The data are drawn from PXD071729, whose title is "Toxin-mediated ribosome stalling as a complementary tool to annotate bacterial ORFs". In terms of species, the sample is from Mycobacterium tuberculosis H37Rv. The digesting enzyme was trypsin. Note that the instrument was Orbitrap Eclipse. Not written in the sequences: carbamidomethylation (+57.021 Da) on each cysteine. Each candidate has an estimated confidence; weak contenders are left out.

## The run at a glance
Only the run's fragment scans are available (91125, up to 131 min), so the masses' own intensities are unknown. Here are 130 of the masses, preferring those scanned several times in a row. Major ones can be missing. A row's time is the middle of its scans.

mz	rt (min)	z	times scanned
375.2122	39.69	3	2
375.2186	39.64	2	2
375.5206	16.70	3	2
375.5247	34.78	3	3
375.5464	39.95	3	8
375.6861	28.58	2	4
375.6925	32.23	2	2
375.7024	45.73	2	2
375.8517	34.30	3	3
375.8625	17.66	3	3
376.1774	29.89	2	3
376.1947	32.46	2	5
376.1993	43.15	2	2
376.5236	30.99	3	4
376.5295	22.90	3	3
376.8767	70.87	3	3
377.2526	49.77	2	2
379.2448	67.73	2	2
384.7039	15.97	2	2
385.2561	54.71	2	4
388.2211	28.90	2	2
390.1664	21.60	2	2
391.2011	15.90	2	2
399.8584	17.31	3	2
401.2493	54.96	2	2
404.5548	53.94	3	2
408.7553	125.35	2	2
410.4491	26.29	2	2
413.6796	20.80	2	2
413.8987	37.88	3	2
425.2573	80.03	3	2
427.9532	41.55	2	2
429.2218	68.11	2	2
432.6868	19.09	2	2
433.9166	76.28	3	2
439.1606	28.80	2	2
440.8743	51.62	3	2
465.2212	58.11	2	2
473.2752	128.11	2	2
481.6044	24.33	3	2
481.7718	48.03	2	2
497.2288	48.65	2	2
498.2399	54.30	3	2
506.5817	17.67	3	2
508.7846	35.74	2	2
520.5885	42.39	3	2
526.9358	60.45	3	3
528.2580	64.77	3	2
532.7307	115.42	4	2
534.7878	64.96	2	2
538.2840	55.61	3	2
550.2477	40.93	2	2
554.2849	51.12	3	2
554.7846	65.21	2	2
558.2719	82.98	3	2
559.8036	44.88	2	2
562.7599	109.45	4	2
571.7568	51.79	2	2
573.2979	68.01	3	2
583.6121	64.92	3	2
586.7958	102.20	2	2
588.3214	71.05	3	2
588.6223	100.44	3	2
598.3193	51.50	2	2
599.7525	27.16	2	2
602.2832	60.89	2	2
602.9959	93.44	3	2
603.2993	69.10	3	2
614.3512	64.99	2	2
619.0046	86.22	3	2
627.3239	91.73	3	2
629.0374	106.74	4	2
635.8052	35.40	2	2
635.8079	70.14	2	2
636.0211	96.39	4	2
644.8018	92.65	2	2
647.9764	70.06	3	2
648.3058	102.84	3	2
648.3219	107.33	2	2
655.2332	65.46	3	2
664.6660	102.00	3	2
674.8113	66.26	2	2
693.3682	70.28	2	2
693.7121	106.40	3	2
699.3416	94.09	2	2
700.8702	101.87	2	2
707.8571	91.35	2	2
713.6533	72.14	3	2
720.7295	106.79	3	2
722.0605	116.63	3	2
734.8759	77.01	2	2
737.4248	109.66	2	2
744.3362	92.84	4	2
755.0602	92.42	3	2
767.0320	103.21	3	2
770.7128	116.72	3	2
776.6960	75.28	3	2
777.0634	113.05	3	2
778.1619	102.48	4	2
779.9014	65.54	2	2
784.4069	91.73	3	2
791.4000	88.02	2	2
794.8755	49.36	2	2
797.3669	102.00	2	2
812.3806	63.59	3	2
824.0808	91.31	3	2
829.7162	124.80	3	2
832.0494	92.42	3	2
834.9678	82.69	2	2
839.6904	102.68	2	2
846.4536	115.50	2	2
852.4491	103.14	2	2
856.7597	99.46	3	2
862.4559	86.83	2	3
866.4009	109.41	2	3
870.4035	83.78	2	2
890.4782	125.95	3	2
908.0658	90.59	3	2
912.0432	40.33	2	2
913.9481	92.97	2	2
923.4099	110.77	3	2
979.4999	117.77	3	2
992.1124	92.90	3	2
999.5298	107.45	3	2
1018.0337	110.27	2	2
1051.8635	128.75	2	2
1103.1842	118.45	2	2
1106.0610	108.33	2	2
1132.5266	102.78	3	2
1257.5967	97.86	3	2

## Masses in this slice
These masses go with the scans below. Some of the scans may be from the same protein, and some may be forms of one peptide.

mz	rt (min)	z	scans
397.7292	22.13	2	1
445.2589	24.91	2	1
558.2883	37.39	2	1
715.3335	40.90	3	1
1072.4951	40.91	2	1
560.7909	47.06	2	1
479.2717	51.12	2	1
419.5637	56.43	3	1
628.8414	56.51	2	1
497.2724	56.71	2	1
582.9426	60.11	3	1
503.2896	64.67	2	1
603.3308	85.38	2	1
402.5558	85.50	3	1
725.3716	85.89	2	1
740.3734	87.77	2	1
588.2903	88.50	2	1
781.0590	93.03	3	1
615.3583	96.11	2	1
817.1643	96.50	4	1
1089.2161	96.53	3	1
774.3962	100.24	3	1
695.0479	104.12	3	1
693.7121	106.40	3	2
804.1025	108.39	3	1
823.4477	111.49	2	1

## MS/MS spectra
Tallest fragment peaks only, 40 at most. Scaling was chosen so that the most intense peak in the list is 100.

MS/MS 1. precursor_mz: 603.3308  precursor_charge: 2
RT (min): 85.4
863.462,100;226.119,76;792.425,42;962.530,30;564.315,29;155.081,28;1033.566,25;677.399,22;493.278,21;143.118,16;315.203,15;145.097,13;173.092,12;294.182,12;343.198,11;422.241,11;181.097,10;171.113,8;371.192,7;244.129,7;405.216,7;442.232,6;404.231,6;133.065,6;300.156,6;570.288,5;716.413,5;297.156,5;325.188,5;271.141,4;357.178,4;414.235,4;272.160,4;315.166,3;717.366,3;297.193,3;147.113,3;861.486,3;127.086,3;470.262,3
What each peak is:
- 143.118: int. AV-CO
- 145.097: a(2)
- 147.113: y(1)
- 155.081: b(2)-H2O
- 171.113: int. AV
- 173.092: b(2)
- 226.119: b(3)-H2O
- 244.129: b(3)
- 271.141: int. AAQ
- 272.160: int. TAV
- 294.182: y(2)
- 300.156: int. ADI
- 315.203: a(4)
- 325.188: b(4)-H2O
- 343.198: b(4)
- 357.178: int. AVAD
- 371.192: int. ADIA
- 404.231: y(3)-H2O
- 405.216: y(3)-NH3
- 414.235: b(5)
- 422.241: y(3)
- 493.278: y(4)
- 564.315: y(5)
- 677.399: y(6)
- 792.425: y(7)
- 863.462: y(8)
- 962.530: y(9)
- 1033.566: y(10)
Putative IDs: {"ATAVADIAAQFK": "secure"}
Source protein: Large ribosomal subunit protein uL10 (rplJ, P9WHE7)

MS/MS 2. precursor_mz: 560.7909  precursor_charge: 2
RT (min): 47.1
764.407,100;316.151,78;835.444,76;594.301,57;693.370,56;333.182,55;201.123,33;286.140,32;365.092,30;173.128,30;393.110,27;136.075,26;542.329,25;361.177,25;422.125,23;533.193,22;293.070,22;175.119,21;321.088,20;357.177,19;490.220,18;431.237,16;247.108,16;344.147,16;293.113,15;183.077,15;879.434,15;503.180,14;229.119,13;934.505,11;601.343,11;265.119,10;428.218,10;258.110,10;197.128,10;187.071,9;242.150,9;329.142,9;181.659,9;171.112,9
What each peak is:
- 136.075: Imm-Y
- 175.119: y(1)
- 242.150: b(3)
- 357.177: b(4)
- 601.343: y(6)
- 764.407: y(7)
- 879.434: y(8)
Putative IDs: {"AAVDYGGAQIR": "favoured"}
Source protein: Osmosensory protein A (OprA, O33361), if the peptide is right

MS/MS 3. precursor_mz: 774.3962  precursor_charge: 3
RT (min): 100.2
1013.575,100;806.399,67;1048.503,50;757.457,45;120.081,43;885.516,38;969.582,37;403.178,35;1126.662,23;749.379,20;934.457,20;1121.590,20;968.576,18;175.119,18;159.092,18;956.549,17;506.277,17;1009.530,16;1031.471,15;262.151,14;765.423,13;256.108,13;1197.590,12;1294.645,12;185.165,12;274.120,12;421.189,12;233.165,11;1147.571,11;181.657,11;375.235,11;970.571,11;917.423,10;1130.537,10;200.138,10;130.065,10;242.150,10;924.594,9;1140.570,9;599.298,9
What each peak is:
- 120.081: Imm-F
- 159.092: Imm-W
- 175.119: y(1)
- 262.151: y(2)
- 375.235: y(3)
- 506.277: y(4)
- 749.379: y(6)
- 806.399: y(7)
- 917.423: y(8)-NH3
- 934.457: y(8)
- 1009.530: b(10)-H2O
- 1031.471: y(9)-NH3
- 1048.503: y(9)
- 1130.537: y(10)-NH3
- 1147.571: y(10)
- 1294.645: y(11)
Putative IDs: {"LSSPVTQNVTFVNQGGWMLSR": "secure"}
Source protein: Low molecular weight antigen MTB12 (mtb12, P9WIN7)

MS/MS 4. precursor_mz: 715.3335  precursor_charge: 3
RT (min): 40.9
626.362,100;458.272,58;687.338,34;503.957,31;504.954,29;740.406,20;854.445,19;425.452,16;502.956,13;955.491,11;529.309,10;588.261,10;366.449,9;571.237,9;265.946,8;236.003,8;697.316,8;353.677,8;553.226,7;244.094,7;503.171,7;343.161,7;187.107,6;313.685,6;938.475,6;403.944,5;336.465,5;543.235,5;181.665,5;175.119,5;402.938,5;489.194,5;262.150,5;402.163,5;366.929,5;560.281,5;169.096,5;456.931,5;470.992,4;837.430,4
What each peak is:
- 169.096: b(2)-H2O
- 175.119: y(1)
- 187.107: b(2)
- 244.094: int. NE
- 262.150: y(2)
- 313.685: y(6)²⁺
- 343.161: int. NEV
- 402.163: int. GTNE
- 458.272: y(4)
- 529.309: y(5)
- 571.237: b(6)-NH3
- 588.261: b(6)
- 626.362: y(6)
- 740.406: y(7)
- 837.430: y(8)-NH3
- 854.445: y(8)
- 938.475: y(9)-NH3
- 955.491: y(9)
Putative IDs: {"VSGTNEVSDGNETNNPAPVSR": "secure"}
Source protein: Biotin-dependent acetyl-/propionyl-coenzyme A carboxylase epsilon subunit (accE5, P96886)

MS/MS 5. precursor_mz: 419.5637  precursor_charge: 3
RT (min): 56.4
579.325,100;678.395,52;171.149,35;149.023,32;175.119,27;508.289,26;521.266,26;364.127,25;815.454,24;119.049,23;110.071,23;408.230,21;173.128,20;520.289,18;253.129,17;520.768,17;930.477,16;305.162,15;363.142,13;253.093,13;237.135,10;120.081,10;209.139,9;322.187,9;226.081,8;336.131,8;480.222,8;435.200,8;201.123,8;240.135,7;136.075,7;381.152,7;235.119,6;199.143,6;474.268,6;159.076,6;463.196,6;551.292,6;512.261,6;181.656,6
What each peak is:
- 110.071: Imm-H
- 120.081: Imm-F
- 159.076: int. AS
- 171.149: a(2)
- 175.119: y(1)
- 199.143: b(2)
- 209.139: int. HV-CO
- 237.135: int. HV
- 253.093: int. DH
- 305.162: y(2)-NH3
- 322.187: y(2)
- 381.152: int. QDH
- 408.230: y(7)²⁺
- 480.222: int. VQDH
- 508.289: y(4)
- 520.768: y(9)-H2O²⁺
- 521.266: y(9)-NH3²⁺
- 579.325: y(5)
- 678.395: y(6)
- 815.454: y(7)
- 930.477: y(8)
Putative IDs: {"VVQDHVASVFR": "secure"}
Source protein: SnoaL-like domain-containing protein (Rv0333, O33273)

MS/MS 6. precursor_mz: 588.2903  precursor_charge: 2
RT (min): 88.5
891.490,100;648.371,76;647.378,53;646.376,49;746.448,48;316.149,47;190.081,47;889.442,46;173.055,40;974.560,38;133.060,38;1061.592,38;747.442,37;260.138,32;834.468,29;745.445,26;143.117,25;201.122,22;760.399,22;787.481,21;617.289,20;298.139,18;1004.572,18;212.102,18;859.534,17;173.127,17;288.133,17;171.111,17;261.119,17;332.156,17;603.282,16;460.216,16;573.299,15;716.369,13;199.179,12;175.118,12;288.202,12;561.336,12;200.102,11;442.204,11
What each peak is:
- 133.060: y(1)
- 173.055: y(2)-NH3
- 190.081: y(2)
- 200.102: int. AAG
- 212.102: b(3)-H2O
- 261.119: y(3)
- 332.156: y(4)
- 460.216: y(5)
- 573.299: y(6)
- 603.282: b(6)
- 716.369: b(7)
Putative IDs: {"ASAMELLQAAGN": "secure"}
Source protein: Low molecular weight antigen MTB12 (mtb12, P9WIN7)
Probably mixed in: GLLGSVSSSLVR, 2+, precursor 587.84. Ions: b(2) 171.111, y(1) 175.118, y(5) 561.336, y(6) 648.371, y(8) 834.468, y(9) 891.490, y(10) 1004.572

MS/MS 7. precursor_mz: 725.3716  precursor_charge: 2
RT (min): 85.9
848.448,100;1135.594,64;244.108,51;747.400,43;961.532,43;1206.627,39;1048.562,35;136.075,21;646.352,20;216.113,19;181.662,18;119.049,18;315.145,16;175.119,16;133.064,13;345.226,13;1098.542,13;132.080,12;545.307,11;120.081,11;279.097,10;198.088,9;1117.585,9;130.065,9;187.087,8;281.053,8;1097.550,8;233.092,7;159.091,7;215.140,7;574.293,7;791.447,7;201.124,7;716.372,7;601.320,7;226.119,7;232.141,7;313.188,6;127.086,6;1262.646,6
What each peak is:
- 159.091: Imm-W
- 175.119: y(1)
- 201.124: int. SL
- 215.140: int. LT
- 216.113: a(2)
- 232.141: y(2)
- 244.108: b(2)
- 315.145: b(3)
- 345.226: y(3)
- 545.307: y(5)
- 646.352: y(6)
- 716.372: p-H2O²⁺
- 747.400: y(7)
- 848.448: y(8)
- 961.532: y(9)
- 1048.562: y(10)
- 1117.585: y(11)-H2O
- 1135.594: y(11)
- 1206.627: y(12)
Putative IDs: {"GWASSLTTTAELGR": "secure"}
Source protein: SnoaL-like domain-containing protein (Rv0333, O33273)

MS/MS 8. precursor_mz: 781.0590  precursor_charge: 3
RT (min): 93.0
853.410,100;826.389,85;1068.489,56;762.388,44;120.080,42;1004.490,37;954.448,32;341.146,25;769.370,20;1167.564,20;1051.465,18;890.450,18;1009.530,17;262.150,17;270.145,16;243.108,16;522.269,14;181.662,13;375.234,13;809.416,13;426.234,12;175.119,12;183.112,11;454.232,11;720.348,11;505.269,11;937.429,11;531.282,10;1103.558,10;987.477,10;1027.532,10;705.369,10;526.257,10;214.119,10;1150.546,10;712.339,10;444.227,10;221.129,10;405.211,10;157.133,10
Relative to scan 3, this peptide measures about 19.99 Da heavier. Recurring here: scan 3's y(1), y(2) and y(3). Shifted by that mass: that scan's y(6) to 769.370, y(7) to 826.389, y(8) to 954.448, y(9) to 1068.489, y(10) to 1167.564.
What each peak is:
- 120.080: Imm-F
- 175.119: y(1)
- 183.112: b(2)-H2O
- 214.119: int. NV
- 243.108: int. QN
- 262.150: y(2)
- 270.145: b(3)-H2O
- 375.234: y(3)
- 426.234: int. PVTQ
- 522.269: y(4)
- 705.369: y(6)-CH4SO
- 712.339: y(5)
- 762.388: y(7)-CH4SO
- 769.370: y(6)
- 809.416: b(8)-H2O
- 826.389: y(7)
- 890.450: y(8)-CH4SO
- 937.429: y(8)-NH3
- 954.448: y(8)
- 1004.490: y(9)-CH4SO
- 1009.530: b(10)-H2O
- 1027.532: b(10)
- 1051.465: y(9)-NH3
- 1068.489: y(9)
- 1103.558: y(10)-CH4SO
- 1150.546: y(10)-NH3
- 1167.564: y(10)
Putative IDs: {"LSSPVTQNVTFVNQGGW[+3.9949]M[+15.9949]LSR": "probable"}
Source protein: Low molecular weight antigen MTB12 (mtb12, P9WIN7)

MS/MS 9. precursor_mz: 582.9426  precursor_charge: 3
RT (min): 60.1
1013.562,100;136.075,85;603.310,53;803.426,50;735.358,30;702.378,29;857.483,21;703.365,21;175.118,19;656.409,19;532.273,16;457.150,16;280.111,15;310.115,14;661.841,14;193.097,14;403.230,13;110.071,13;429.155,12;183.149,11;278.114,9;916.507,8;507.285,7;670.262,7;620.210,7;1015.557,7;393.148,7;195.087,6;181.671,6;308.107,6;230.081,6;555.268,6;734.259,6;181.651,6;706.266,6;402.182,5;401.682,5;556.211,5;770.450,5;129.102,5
What each peak is:
- 110.071: Imm-H
- 136.075: Imm-Y
- 175.118: y(1)
- 195.087: int. GH
- 278.114: b(3)
- 310.115: int. DGH
- 403.230: y(3)
- 457.150: int. M[+15.9949]DGH
- 507.285: y(9)²⁺
- 532.273: y(4)
- 603.310: y(5)
- 661.841: y(12)²⁺
- 670.262: b(7)-CH4SO
- 702.378: y(6)
- 706.266: a(7)
- 734.259: b(7)
- 735.358: y(13)²⁺
- 803.426: y(7)
- 916.507: y(8)
- 1013.562: y(9)
Putative IDs: {"GGYM[+15.9949]DGHPLTVAEVER": "secure"}
Source protein: Large ribosomal subunit protein uL10 (rplJ, P9WHE7)

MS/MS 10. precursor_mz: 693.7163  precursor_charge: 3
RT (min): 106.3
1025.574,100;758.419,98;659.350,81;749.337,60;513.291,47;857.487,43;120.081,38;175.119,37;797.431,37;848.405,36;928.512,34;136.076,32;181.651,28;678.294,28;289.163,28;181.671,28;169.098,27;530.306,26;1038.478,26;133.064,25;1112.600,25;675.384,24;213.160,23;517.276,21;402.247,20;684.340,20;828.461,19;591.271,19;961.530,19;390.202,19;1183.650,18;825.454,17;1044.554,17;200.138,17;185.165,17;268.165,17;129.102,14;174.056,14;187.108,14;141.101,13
What each peak is:
- 141.101: int. PA-CO
- 169.098: int. PA
- 175.119: y(1)
- 185.165: int. LV-CO
- 213.160: int. LV
- 268.165: int. PAV
- 289.163: y(3)
- 402.247: y(4)
- 513.291: y(10)²⁺
- 530.306: y(5)
- 659.350: y(6)
- 684.340: b(7)
- 758.419: y(7)
- 797.431: b(8)
- 857.487: y(8)
- 928.512: y(9)
- 1025.574: y(10)
- 1112.600: y(11)
- 1183.650: y(12)
Putative IDs: {"AAGVQWALVASPAVVEQLGGR": "secure"}
Source protein: Osmosensory protein A (OprA, O33361)

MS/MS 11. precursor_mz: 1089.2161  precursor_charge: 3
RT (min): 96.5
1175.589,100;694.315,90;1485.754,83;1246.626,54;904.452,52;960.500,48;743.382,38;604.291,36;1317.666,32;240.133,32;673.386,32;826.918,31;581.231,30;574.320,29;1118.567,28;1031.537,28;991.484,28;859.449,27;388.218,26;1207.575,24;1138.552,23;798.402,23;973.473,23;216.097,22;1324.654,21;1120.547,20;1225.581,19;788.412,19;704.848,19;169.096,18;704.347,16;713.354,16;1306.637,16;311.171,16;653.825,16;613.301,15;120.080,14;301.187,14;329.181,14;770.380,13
What each peak is:
- 120.080: Imm-F
- 169.096: int. PA
- 216.097: int. TN
- 240.133: int. PAA
- 301.187: y(3)
- 311.171: int. PAAA
- 329.181: int. TNI
- 388.218: y(4)
- 574.320: y(6)
- 581.231: b(6)
- 604.291: b(12)-H2O²⁺
- 613.301: b(12)²⁺
- 653.825: b(13)-H2O²⁺
- 673.386: y(7)
- 694.315: b(7)
- 704.347: b(14)-H2O²⁺
- 704.848: b(14)-H2O²⁺ 13C
- 713.354: b(14)²⁺
- 743.382: y(17)²⁺
- 770.380: b(15)²⁺
- 788.412: y(8)
- 798.402: y(18)-H2O²⁺
- 826.918: b(16)²⁺
- 859.449: y(9)
- 904.452: b(9)
- 960.500: y(10)
- 973.473: b(10)-H2O
- 991.484: b(10)
- 1031.537: y(11)
- 1118.567: y(12)
- 1120.547: b(11)-H2O
- 1138.552: b(11)
- 1175.589: y(13)
- 1207.575: b(12)-H2O
- 1225.581: b(12)
- 1246.626: y(14)
- 1306.637: b(13)-H2O
- 1317.666: y(15)
- 1324.654: b(13)
- 1485.754: y(17)
Putative IDs: {"AAEHGDLPLSFSVTNIQPAAAGSATADVSVSGPK": "secure"}
Source protein: Low molecular weight antigen MTB12 (mtb12, P9WIN7)

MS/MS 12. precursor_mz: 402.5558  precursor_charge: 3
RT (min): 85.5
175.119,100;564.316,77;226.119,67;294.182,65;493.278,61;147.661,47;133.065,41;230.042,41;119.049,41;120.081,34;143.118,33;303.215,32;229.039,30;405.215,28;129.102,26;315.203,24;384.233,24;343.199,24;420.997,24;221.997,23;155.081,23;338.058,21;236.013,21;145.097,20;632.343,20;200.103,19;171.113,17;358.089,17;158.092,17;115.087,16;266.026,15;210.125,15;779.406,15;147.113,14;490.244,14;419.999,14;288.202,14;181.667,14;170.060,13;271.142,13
The same neutral mass as scan 1, in a different charge state and at about the same time. The peaks in common include scan 1's b(4), y(1), y(2), y(4) and y(5).
What each peak is:
- 120.081: Imm-F
- 129.102: y(1)-H2O
- 145.097: a(2)
- 147.113: y(1)
- 155.081: b(2)-H2O
- 226.119: b(3)-H2O
- 271.142: int. AAQ
- 294.182: y(2)
- 315.203: a(4)
- 343.199: b(4)
- 405.215: y(3)-NH3
- 493.278: y(4)
- 564.316: y(5)
Putative IDs: {"ATAVADIAAQFK": "probable"}
Source protein: Large ribosomal subunit protein uL10 (rplJ, P9WHE7)

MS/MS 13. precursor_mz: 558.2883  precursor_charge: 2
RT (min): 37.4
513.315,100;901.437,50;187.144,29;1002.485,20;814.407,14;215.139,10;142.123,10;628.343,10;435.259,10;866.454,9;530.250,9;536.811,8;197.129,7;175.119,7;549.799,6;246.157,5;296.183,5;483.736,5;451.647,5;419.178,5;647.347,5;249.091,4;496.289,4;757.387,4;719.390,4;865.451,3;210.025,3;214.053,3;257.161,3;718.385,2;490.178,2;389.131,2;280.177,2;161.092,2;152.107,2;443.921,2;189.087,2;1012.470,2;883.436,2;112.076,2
What each peak is:
- 161.092: int. TS-CO
- 175.119: y(1)
- 187.144: a(2)
- 189.087: int. TS
- 197.129: b(2)-H2O
- 215.139: b(2)
- 246.157: y(2)
- 257.161: y(5)²⁺
- 389.131: int. SGED
- 496.289: y(5)-NH3
- 513.315: y(5)
- 628.343: y(6)
- 757.387: y(7)
- 814.407: y(8)
- 883.436: y(9)-H2O
- 901.437: y(9)
- 1002.485: y(10)
Putative IDs: {"ITSGEDPGIAR": "secure"}
Source protein: SnoaL-like domain-containing protein (Rv0333, O33273)

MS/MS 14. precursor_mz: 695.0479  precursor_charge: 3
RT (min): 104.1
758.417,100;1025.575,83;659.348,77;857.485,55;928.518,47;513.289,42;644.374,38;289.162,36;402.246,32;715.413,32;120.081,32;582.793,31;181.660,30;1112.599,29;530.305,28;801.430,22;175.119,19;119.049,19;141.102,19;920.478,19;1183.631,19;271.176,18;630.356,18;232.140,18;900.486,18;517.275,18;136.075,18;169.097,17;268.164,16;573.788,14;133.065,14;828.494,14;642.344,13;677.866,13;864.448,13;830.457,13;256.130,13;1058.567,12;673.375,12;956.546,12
Relative to scan 10, the neutral mass is about 3.99 Da heavier. Shared peaks include that scan's y(6), y(7), y(8), y(9), y(10), y(10)²⁺, y(11) and y(12). Shifted by that mass: scan 10's b(8) to 801.430.
What each peak is:
- 141.102: int. PA-CO
- 169.097: int. PA
- 175.119: y(1)
- 232.140: y(2)
- 256.130: int. ASP
- 268.164: int. PAV
- 289.162: y(3)
- 402.246: y(4)
- 513.289: y(10)²⁺
- 530.305: y(5)
- 659.348: y(6)
- 758.417: y(7)
- 801.430: b(8)
- 857.485: y(8)
- 900.486: b(9)
- 928.518: y(9)
- 1025.575: y(10)
- 1058.567: b(11)
- 1112.599: y(11)
- 1183.631: y(12)
Putative IDs: {"AAGVQW[+3.9949]ALVASPAVVEQLGGR": "favoured"}
Source protein: Osmosensory protein A (OprA, O33361), if the peptide is right

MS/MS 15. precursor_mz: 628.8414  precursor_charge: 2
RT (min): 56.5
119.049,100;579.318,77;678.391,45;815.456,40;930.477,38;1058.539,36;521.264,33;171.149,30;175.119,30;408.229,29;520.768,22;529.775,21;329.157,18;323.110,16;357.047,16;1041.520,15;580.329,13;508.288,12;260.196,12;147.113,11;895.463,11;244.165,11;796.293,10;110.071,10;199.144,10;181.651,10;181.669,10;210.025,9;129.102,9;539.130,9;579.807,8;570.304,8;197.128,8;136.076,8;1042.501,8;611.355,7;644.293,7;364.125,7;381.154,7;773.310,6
The same neutral mass as scan 5, at another charge and at about the same time. The peaks in common include scan 5's b(2), y(1), y(4), y(5), y(6), y(7), y(7)²⁺ and y(8).
What each peak is:
- 110.071: Imm-H
- 171.149: a(2)
- 175.119: y(1)
- 199.144: b(2)
- 381.154: int. QDH
- 408.229: y(7)²⁺
- 508.288: y(4)
- 520.768: y(9)-H2O²⁺
- 521.264: y(9)-NH3²⁺
- 529.775: y(9)²⁺
- 570.304: y(10)-H2O²⁺
- 579.318: y(5)
- 678.391: y(6)
- 815.456: y(7)
- 930.477: y(8)
- 1041.520: y(9)-NH3
- 1058.539: y(9)
Putative IDs: {"VVQDHVASVFR": "secure"}
Source protein: SnoaL-like domain-containing protein (Rv0333, O33273)

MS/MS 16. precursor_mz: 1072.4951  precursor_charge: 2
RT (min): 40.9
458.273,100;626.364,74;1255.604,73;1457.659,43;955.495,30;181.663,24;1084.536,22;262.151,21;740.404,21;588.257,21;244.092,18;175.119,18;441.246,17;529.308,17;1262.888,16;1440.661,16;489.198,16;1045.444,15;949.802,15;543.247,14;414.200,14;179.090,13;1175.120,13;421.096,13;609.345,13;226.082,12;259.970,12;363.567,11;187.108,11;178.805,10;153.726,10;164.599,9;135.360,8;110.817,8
Same neutral mass as scan 4, in a different charge state and at about the same time. The peaks in common include scan 4's b(6), y(1), y(2), y(4), y(5), y(6), y(7) and y(9).
What each peak is:
- 175.119: y(1)
- 187.108: b(2)
- 226.082: int. NE-H2O
- 244.092: int. NE
- 262.151: y(2)
- 441.246: y(4)-NH3
- 458.273: y(4)
- 529.308: y(5)
- 588.257: b(6)
- 626.364: y(6)
- 740.404: y(7)
- 955.495: y(9)
- 1084.536: y(10)
- 1255.604: y(12)
- 1457.659: y(14)
Putative IDs: {"VSGTNEVSDGNETNNPAPVSR": "secure"}
Source protein: Biotin-dependent acetyl-/propionyl-coenzyme A carboxylase epsilon subunit (accE5, P96886)

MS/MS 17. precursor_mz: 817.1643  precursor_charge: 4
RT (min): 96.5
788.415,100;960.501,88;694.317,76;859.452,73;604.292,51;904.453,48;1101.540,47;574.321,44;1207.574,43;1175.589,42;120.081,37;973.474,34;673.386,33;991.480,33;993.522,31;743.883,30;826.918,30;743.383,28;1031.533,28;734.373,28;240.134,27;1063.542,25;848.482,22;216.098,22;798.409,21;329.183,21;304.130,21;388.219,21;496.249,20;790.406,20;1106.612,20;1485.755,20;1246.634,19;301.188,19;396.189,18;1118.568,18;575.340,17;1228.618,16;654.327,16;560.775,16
Same neutral mass as scan 11, at another charge and at about the same time. Shared peaks include that scan's y(9), y(10), y(11), y(12), y(13), y(14), y(17) and y(17)²⁺.
What each peak is:
- 120.081: Imm-F
- 216.098: int. TN
- 240.134: int. PAA
- 301.188: y(3)
- 329.183: int. TNI
- 388.219: y(4)
- 396.189: b(8)²⁺
- 496.249: b(10)²⁺
- 560.775: b(11)-H2O²⁺
- 574.321: y(6)
- 604.292: b(12)-H2O²⁺
- 673.386: y(7)
- 694.317: b(7)
- 734.373: y(17)-H2O²⁺
- 743.383: y(17)²⁺
- 743.883: y(17)²⁺ 13C
- 788.415: y(8)
- 798.409: y(18)-H2O²⁺
- 826.918: b(16)²⁺
- 859.452: y(9)
- 904.453: b(9)
- 960.501: y(10)
- 973.474: b(10)-H2O
- 991.480: b(10)
- 1031.533: y(11)
- 1101.540: y(12)-NH3
- 1118.568: y(12)
- 1175.589: y(13)
- 1207.574: b(12)-H2O
- 1228.618: y(14)-H2O
- 1246.634: y(14)
- 1485.755: y(17)
Putative IDs: {"AAEHGDLPLSFSVTNIQPAAAGSATADVSVSGPK": "secure"}
Source protein: Low molecular weight antigen MTB12 (mtb12, P9WIN7)

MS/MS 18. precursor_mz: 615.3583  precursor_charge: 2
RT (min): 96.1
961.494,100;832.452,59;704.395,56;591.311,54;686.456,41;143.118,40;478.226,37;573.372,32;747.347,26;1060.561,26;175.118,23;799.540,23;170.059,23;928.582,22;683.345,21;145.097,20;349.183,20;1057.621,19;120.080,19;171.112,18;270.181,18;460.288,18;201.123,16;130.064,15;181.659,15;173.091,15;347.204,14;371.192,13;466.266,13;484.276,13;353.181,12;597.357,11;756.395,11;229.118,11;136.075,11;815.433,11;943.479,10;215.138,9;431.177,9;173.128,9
What each peak is:
- 145.097: a(2)
- 173.091: b(2)
- 175.118: y(1)
- 347.204: y(3)
- 431.177: b(4)
- 460.288: y(4)
- 573.372: y(5)
- 686.456: y(6)
- 799.540: y(7)
- 928.582: y(8)
- 1057.621: y(9)
Putative IDs: {"TAEELILLATR": "secure"}
Source protein: DUF5318 domain-containing protein (CAB90_00056, A0A2I7W2B8)
Probably mixed in: GLVEQLLESSR, 2+, precursor 615.84. Ions: b(2) 171.112, b(3) 270.181, y(3) 349.183, y(4) 478.226, y(5) 591.311, y(6) 704.395, y(7) 832.452, y(8) 961.494, y(9) 1060.561

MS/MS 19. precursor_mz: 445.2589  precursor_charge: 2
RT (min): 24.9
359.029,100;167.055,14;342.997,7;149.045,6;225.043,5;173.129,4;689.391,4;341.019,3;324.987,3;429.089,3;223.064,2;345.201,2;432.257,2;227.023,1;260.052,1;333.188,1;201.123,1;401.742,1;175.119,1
What each peak is:
- 175.119: y(1)
- 333.188: y(3)
Putative IDs: {"GISVLSGTR": "probable"}
Source protein: Uncharacterized protein Rv3660c (Rv3660c, P9WKX7)

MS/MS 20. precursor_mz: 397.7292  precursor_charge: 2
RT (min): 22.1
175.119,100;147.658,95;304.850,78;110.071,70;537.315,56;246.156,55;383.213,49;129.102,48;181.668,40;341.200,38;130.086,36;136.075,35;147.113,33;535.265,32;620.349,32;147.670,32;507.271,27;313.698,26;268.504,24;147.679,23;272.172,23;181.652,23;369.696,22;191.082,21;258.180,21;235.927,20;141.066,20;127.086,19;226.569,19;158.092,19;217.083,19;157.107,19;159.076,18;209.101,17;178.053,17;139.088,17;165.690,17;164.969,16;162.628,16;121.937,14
What each peak is: none
Putative IDs: no confident match

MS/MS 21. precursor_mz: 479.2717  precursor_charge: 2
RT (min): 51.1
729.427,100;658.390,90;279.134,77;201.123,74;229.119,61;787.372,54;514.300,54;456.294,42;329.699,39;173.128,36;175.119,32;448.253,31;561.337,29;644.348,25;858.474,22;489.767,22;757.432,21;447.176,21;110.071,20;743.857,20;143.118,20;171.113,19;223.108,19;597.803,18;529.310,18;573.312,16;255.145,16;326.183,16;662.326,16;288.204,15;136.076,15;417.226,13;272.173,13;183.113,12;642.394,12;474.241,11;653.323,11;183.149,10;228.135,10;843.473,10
What each peak is:
- 175.119: y(1)
- 201.123: a(2)
- 229.119: b(2)
- 329.699: y(6)²⁺
- 448.253: y(4)
- 561.337: y(5)
- 658.390: y(6)
- 729.427: y(7)
- 858.474: y(8)
Putative IDs: {"VEAPLSSVR": "secure"}
Source protein: Conserved protein (Rv3032A, I6X630)
Probably mixed in: SLLAVNQGR, 2+, precursor 479.28. Ions: y(4) 474.241, y(5) 573.312, y(6) 644.348, y(7) 757.432

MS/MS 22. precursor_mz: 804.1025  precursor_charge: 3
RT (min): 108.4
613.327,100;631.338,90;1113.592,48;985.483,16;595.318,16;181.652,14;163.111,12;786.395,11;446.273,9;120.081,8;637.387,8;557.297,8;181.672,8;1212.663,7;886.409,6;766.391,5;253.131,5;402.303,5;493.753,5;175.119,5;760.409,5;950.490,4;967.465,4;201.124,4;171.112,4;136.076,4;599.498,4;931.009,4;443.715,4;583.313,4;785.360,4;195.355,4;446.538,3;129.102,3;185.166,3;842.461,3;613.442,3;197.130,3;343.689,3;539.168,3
What each peak is:
- 175.119: y(1)
- 201.124: b(2)
- 557.297: y(10)²⁺
- 886.409: b(9)
- 967.465: b(10)-H2O
- 985.483: b(10)
- 1113.592: y(10)
- 1212.663: y(11)
Putative IDs: {"ISSDDSPIAVLVVPTNEELAIAR as its M+1 isotope": "probable"}
Source protein: Acetate kinase (ackA, P9WQH1)

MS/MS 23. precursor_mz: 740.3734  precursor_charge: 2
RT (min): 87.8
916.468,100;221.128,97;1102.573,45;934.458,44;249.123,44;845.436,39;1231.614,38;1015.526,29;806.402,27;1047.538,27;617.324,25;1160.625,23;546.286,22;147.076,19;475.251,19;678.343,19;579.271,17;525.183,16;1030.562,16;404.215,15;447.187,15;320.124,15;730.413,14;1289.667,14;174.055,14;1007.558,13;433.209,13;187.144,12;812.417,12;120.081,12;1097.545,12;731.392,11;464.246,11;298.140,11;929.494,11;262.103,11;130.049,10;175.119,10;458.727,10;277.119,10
What each peak is:
- 120.081: Imm-F
- 221.128: a(2)
- 249.123: b(2)
- 277.119: int. FE
- 404.215: y(4)
- 447.187: b(4)-H2O
- 475.251: y(5)
- 546.286: y(6)
- 617.324: y(7)
- 730.413: y(8)
- 845.436: y(9)
- 916.468: y(10)
- 934.458: b(9)
- 1102.573: y(12)
- 1231.614: y(13)
Putative IDs: {"TFESVADLAAAAGEK": "secure"}
Source protein: 3-hydroxyacyl-thioester dehydratase Z (htdZ, P9WNP3)

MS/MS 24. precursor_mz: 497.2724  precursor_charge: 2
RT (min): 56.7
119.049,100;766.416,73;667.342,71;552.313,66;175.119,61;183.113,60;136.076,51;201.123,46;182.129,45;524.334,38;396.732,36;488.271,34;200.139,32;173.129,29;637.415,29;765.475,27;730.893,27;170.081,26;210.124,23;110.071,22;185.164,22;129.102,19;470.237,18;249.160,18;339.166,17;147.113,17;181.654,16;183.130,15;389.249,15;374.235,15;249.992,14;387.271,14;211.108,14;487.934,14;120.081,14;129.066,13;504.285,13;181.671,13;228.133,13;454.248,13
What each peak is:
- 136.076: Imm-Y
- 175.119: y(1)
- 200.139: a(2)
- 210.124: b(2)-H2O
- 211.108: b(2)-NH3
- 228.133: b(2)
- 389.249: y(3)
- 488.271: p-H2O²⁺
- 552.313: y(4)
- 667.342: y(5)
- 766.416: y(6)
Putative IDs: {"QVVDYTLR": "secure"}
Source protein: DUF5318 domain-containing protein (CAB90_00056, A0A2I7W2B8)

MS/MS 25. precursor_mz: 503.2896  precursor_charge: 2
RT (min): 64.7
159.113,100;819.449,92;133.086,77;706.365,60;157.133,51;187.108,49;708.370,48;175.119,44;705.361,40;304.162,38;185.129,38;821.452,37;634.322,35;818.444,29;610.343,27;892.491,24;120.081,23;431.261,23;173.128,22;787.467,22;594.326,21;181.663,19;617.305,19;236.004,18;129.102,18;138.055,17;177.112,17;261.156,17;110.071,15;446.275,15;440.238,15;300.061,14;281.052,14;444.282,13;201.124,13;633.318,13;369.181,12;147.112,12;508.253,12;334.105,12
What each peak is:
- 129.102: y(1)-H2O
- 147.112: y(1)
- 157.133: a(2)
- 185.129: b(2)
- 261.156: y(2)
- 431.261: y(4)
- 594.326: y(5)
- 708.370: y(6)
- 821.452: y(7)
- 892.491: y(8)
Putative IDs: {"LAINYGLNK": "secure"}
Source protein: 3-hydroxyacyl-thioester dehydratase Z (htdZ, P9WNP3)

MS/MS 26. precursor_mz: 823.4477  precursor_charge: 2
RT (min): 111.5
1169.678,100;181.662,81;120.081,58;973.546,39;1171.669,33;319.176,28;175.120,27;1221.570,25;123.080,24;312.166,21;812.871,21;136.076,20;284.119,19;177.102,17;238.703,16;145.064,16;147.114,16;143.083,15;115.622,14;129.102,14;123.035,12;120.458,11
What each peak is: none
Putative IDs: no confident match

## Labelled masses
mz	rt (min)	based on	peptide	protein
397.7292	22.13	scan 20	no label	-
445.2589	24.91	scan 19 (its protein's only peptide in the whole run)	GISVLSGTR	Rv3660c (rests on one peptide)
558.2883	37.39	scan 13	ITSGEDPGIAR	SnoaL-like domain-containing protein (O33273)
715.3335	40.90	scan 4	VSGTNEVSDGNETNNPAPVSR	accE5
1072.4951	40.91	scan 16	VSGTNEVSDGNETNNPAPVSR	accE5
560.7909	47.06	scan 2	AAVDYGGAQIR (uncertain)	OprA, if the peptide is right
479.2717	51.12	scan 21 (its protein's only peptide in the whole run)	VEAPLSSVR	Conserved protein (I6X630) (rests on one peptide)
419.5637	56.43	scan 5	VVQDHVASVFR	SnoaL-like domain-containing protein (O33273)
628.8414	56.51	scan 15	VVQDHVASVFR	SnoaL-like domain-containing protein (O33273)
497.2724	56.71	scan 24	QVVDYTLR	DUF5318 domain-containing protein (A0A2I7W2B8)
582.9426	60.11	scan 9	GGYM[+15.9949]DGHPLTVAEVER	rplJ
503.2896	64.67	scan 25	LAINYGLNK	htdZ
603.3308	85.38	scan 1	ATAVADIAAQFK	rplJ
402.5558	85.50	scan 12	ATAVADIAAQFK	rplJ
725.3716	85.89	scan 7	GWASSLTTTAELGR	SnoaL-like domain-containing protein (O33273)
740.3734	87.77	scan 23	TFESVADLAAAAGEK	htdZ
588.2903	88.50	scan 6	ASAMELLQAAGN	mtb12
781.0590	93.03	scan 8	LSSPVTQNVTFVNQGGW[+3.9949]M[+15.9949]LSR	mtb12
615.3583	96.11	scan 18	TAEELILLATR	DUF5318 domain-containing protein (A0A2I7W2B8)
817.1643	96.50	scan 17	AAEHGDLPLSFSVTNIQPAAAGSATADVSVSGPK	mtb12
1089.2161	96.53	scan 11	AAEHGDLPLSFSVTNIQPAAAGSATADVSVSGPK	mtb12
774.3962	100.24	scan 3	LSSPVTQNVTFVNQGGWMLSR	mtb12
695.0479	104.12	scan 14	AAGVQW[+3.9949]ALVASPAVVEQLGGR (uncertain)	OprA, if the peptide is right
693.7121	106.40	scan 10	AAGVQWALVASPAVVEQLGGR	OprA
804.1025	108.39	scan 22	ISSDDSPIAVLVVPTNEELAIAR as its M+1 isotope	ackA
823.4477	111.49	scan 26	no label	-

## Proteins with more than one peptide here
- Scans 1, 9 and 12: 2 peptides of Large ribosomal subunit protein uL10 (rplJ, P9WHE7). These scans cover residues 7-18 and 107-122 of its 178 residues.
- Scans 3, 6, 8, 11 and 17: 3 peptides of Low molecular weight antigen MTB12 (mtb12, P9WIN7). These scans cover residues 102-168 of its 168 residues.
- Scans 5, 7, 13 and 15: 3 peptides of SnoaL-like domain-containing protein (Rv0333, O33273). These scans cover residues 49-62, 76-86 and 94-104 of its 124 residues.
- Scans 18 and 24: 2 peptides of DUF5318 domain-containing protein (CAB90_00056, A0A2I7W2B8). These scans cover residues 6-13 and 81-91 of its 144 residues.
- Scans 23 and 25: 2 peptides of 3-hydroxyacyl-thioester dehydratase Z (htdZ, P9WNP3). These scans cover residues 3-17 and 85-93 of its 151 residues.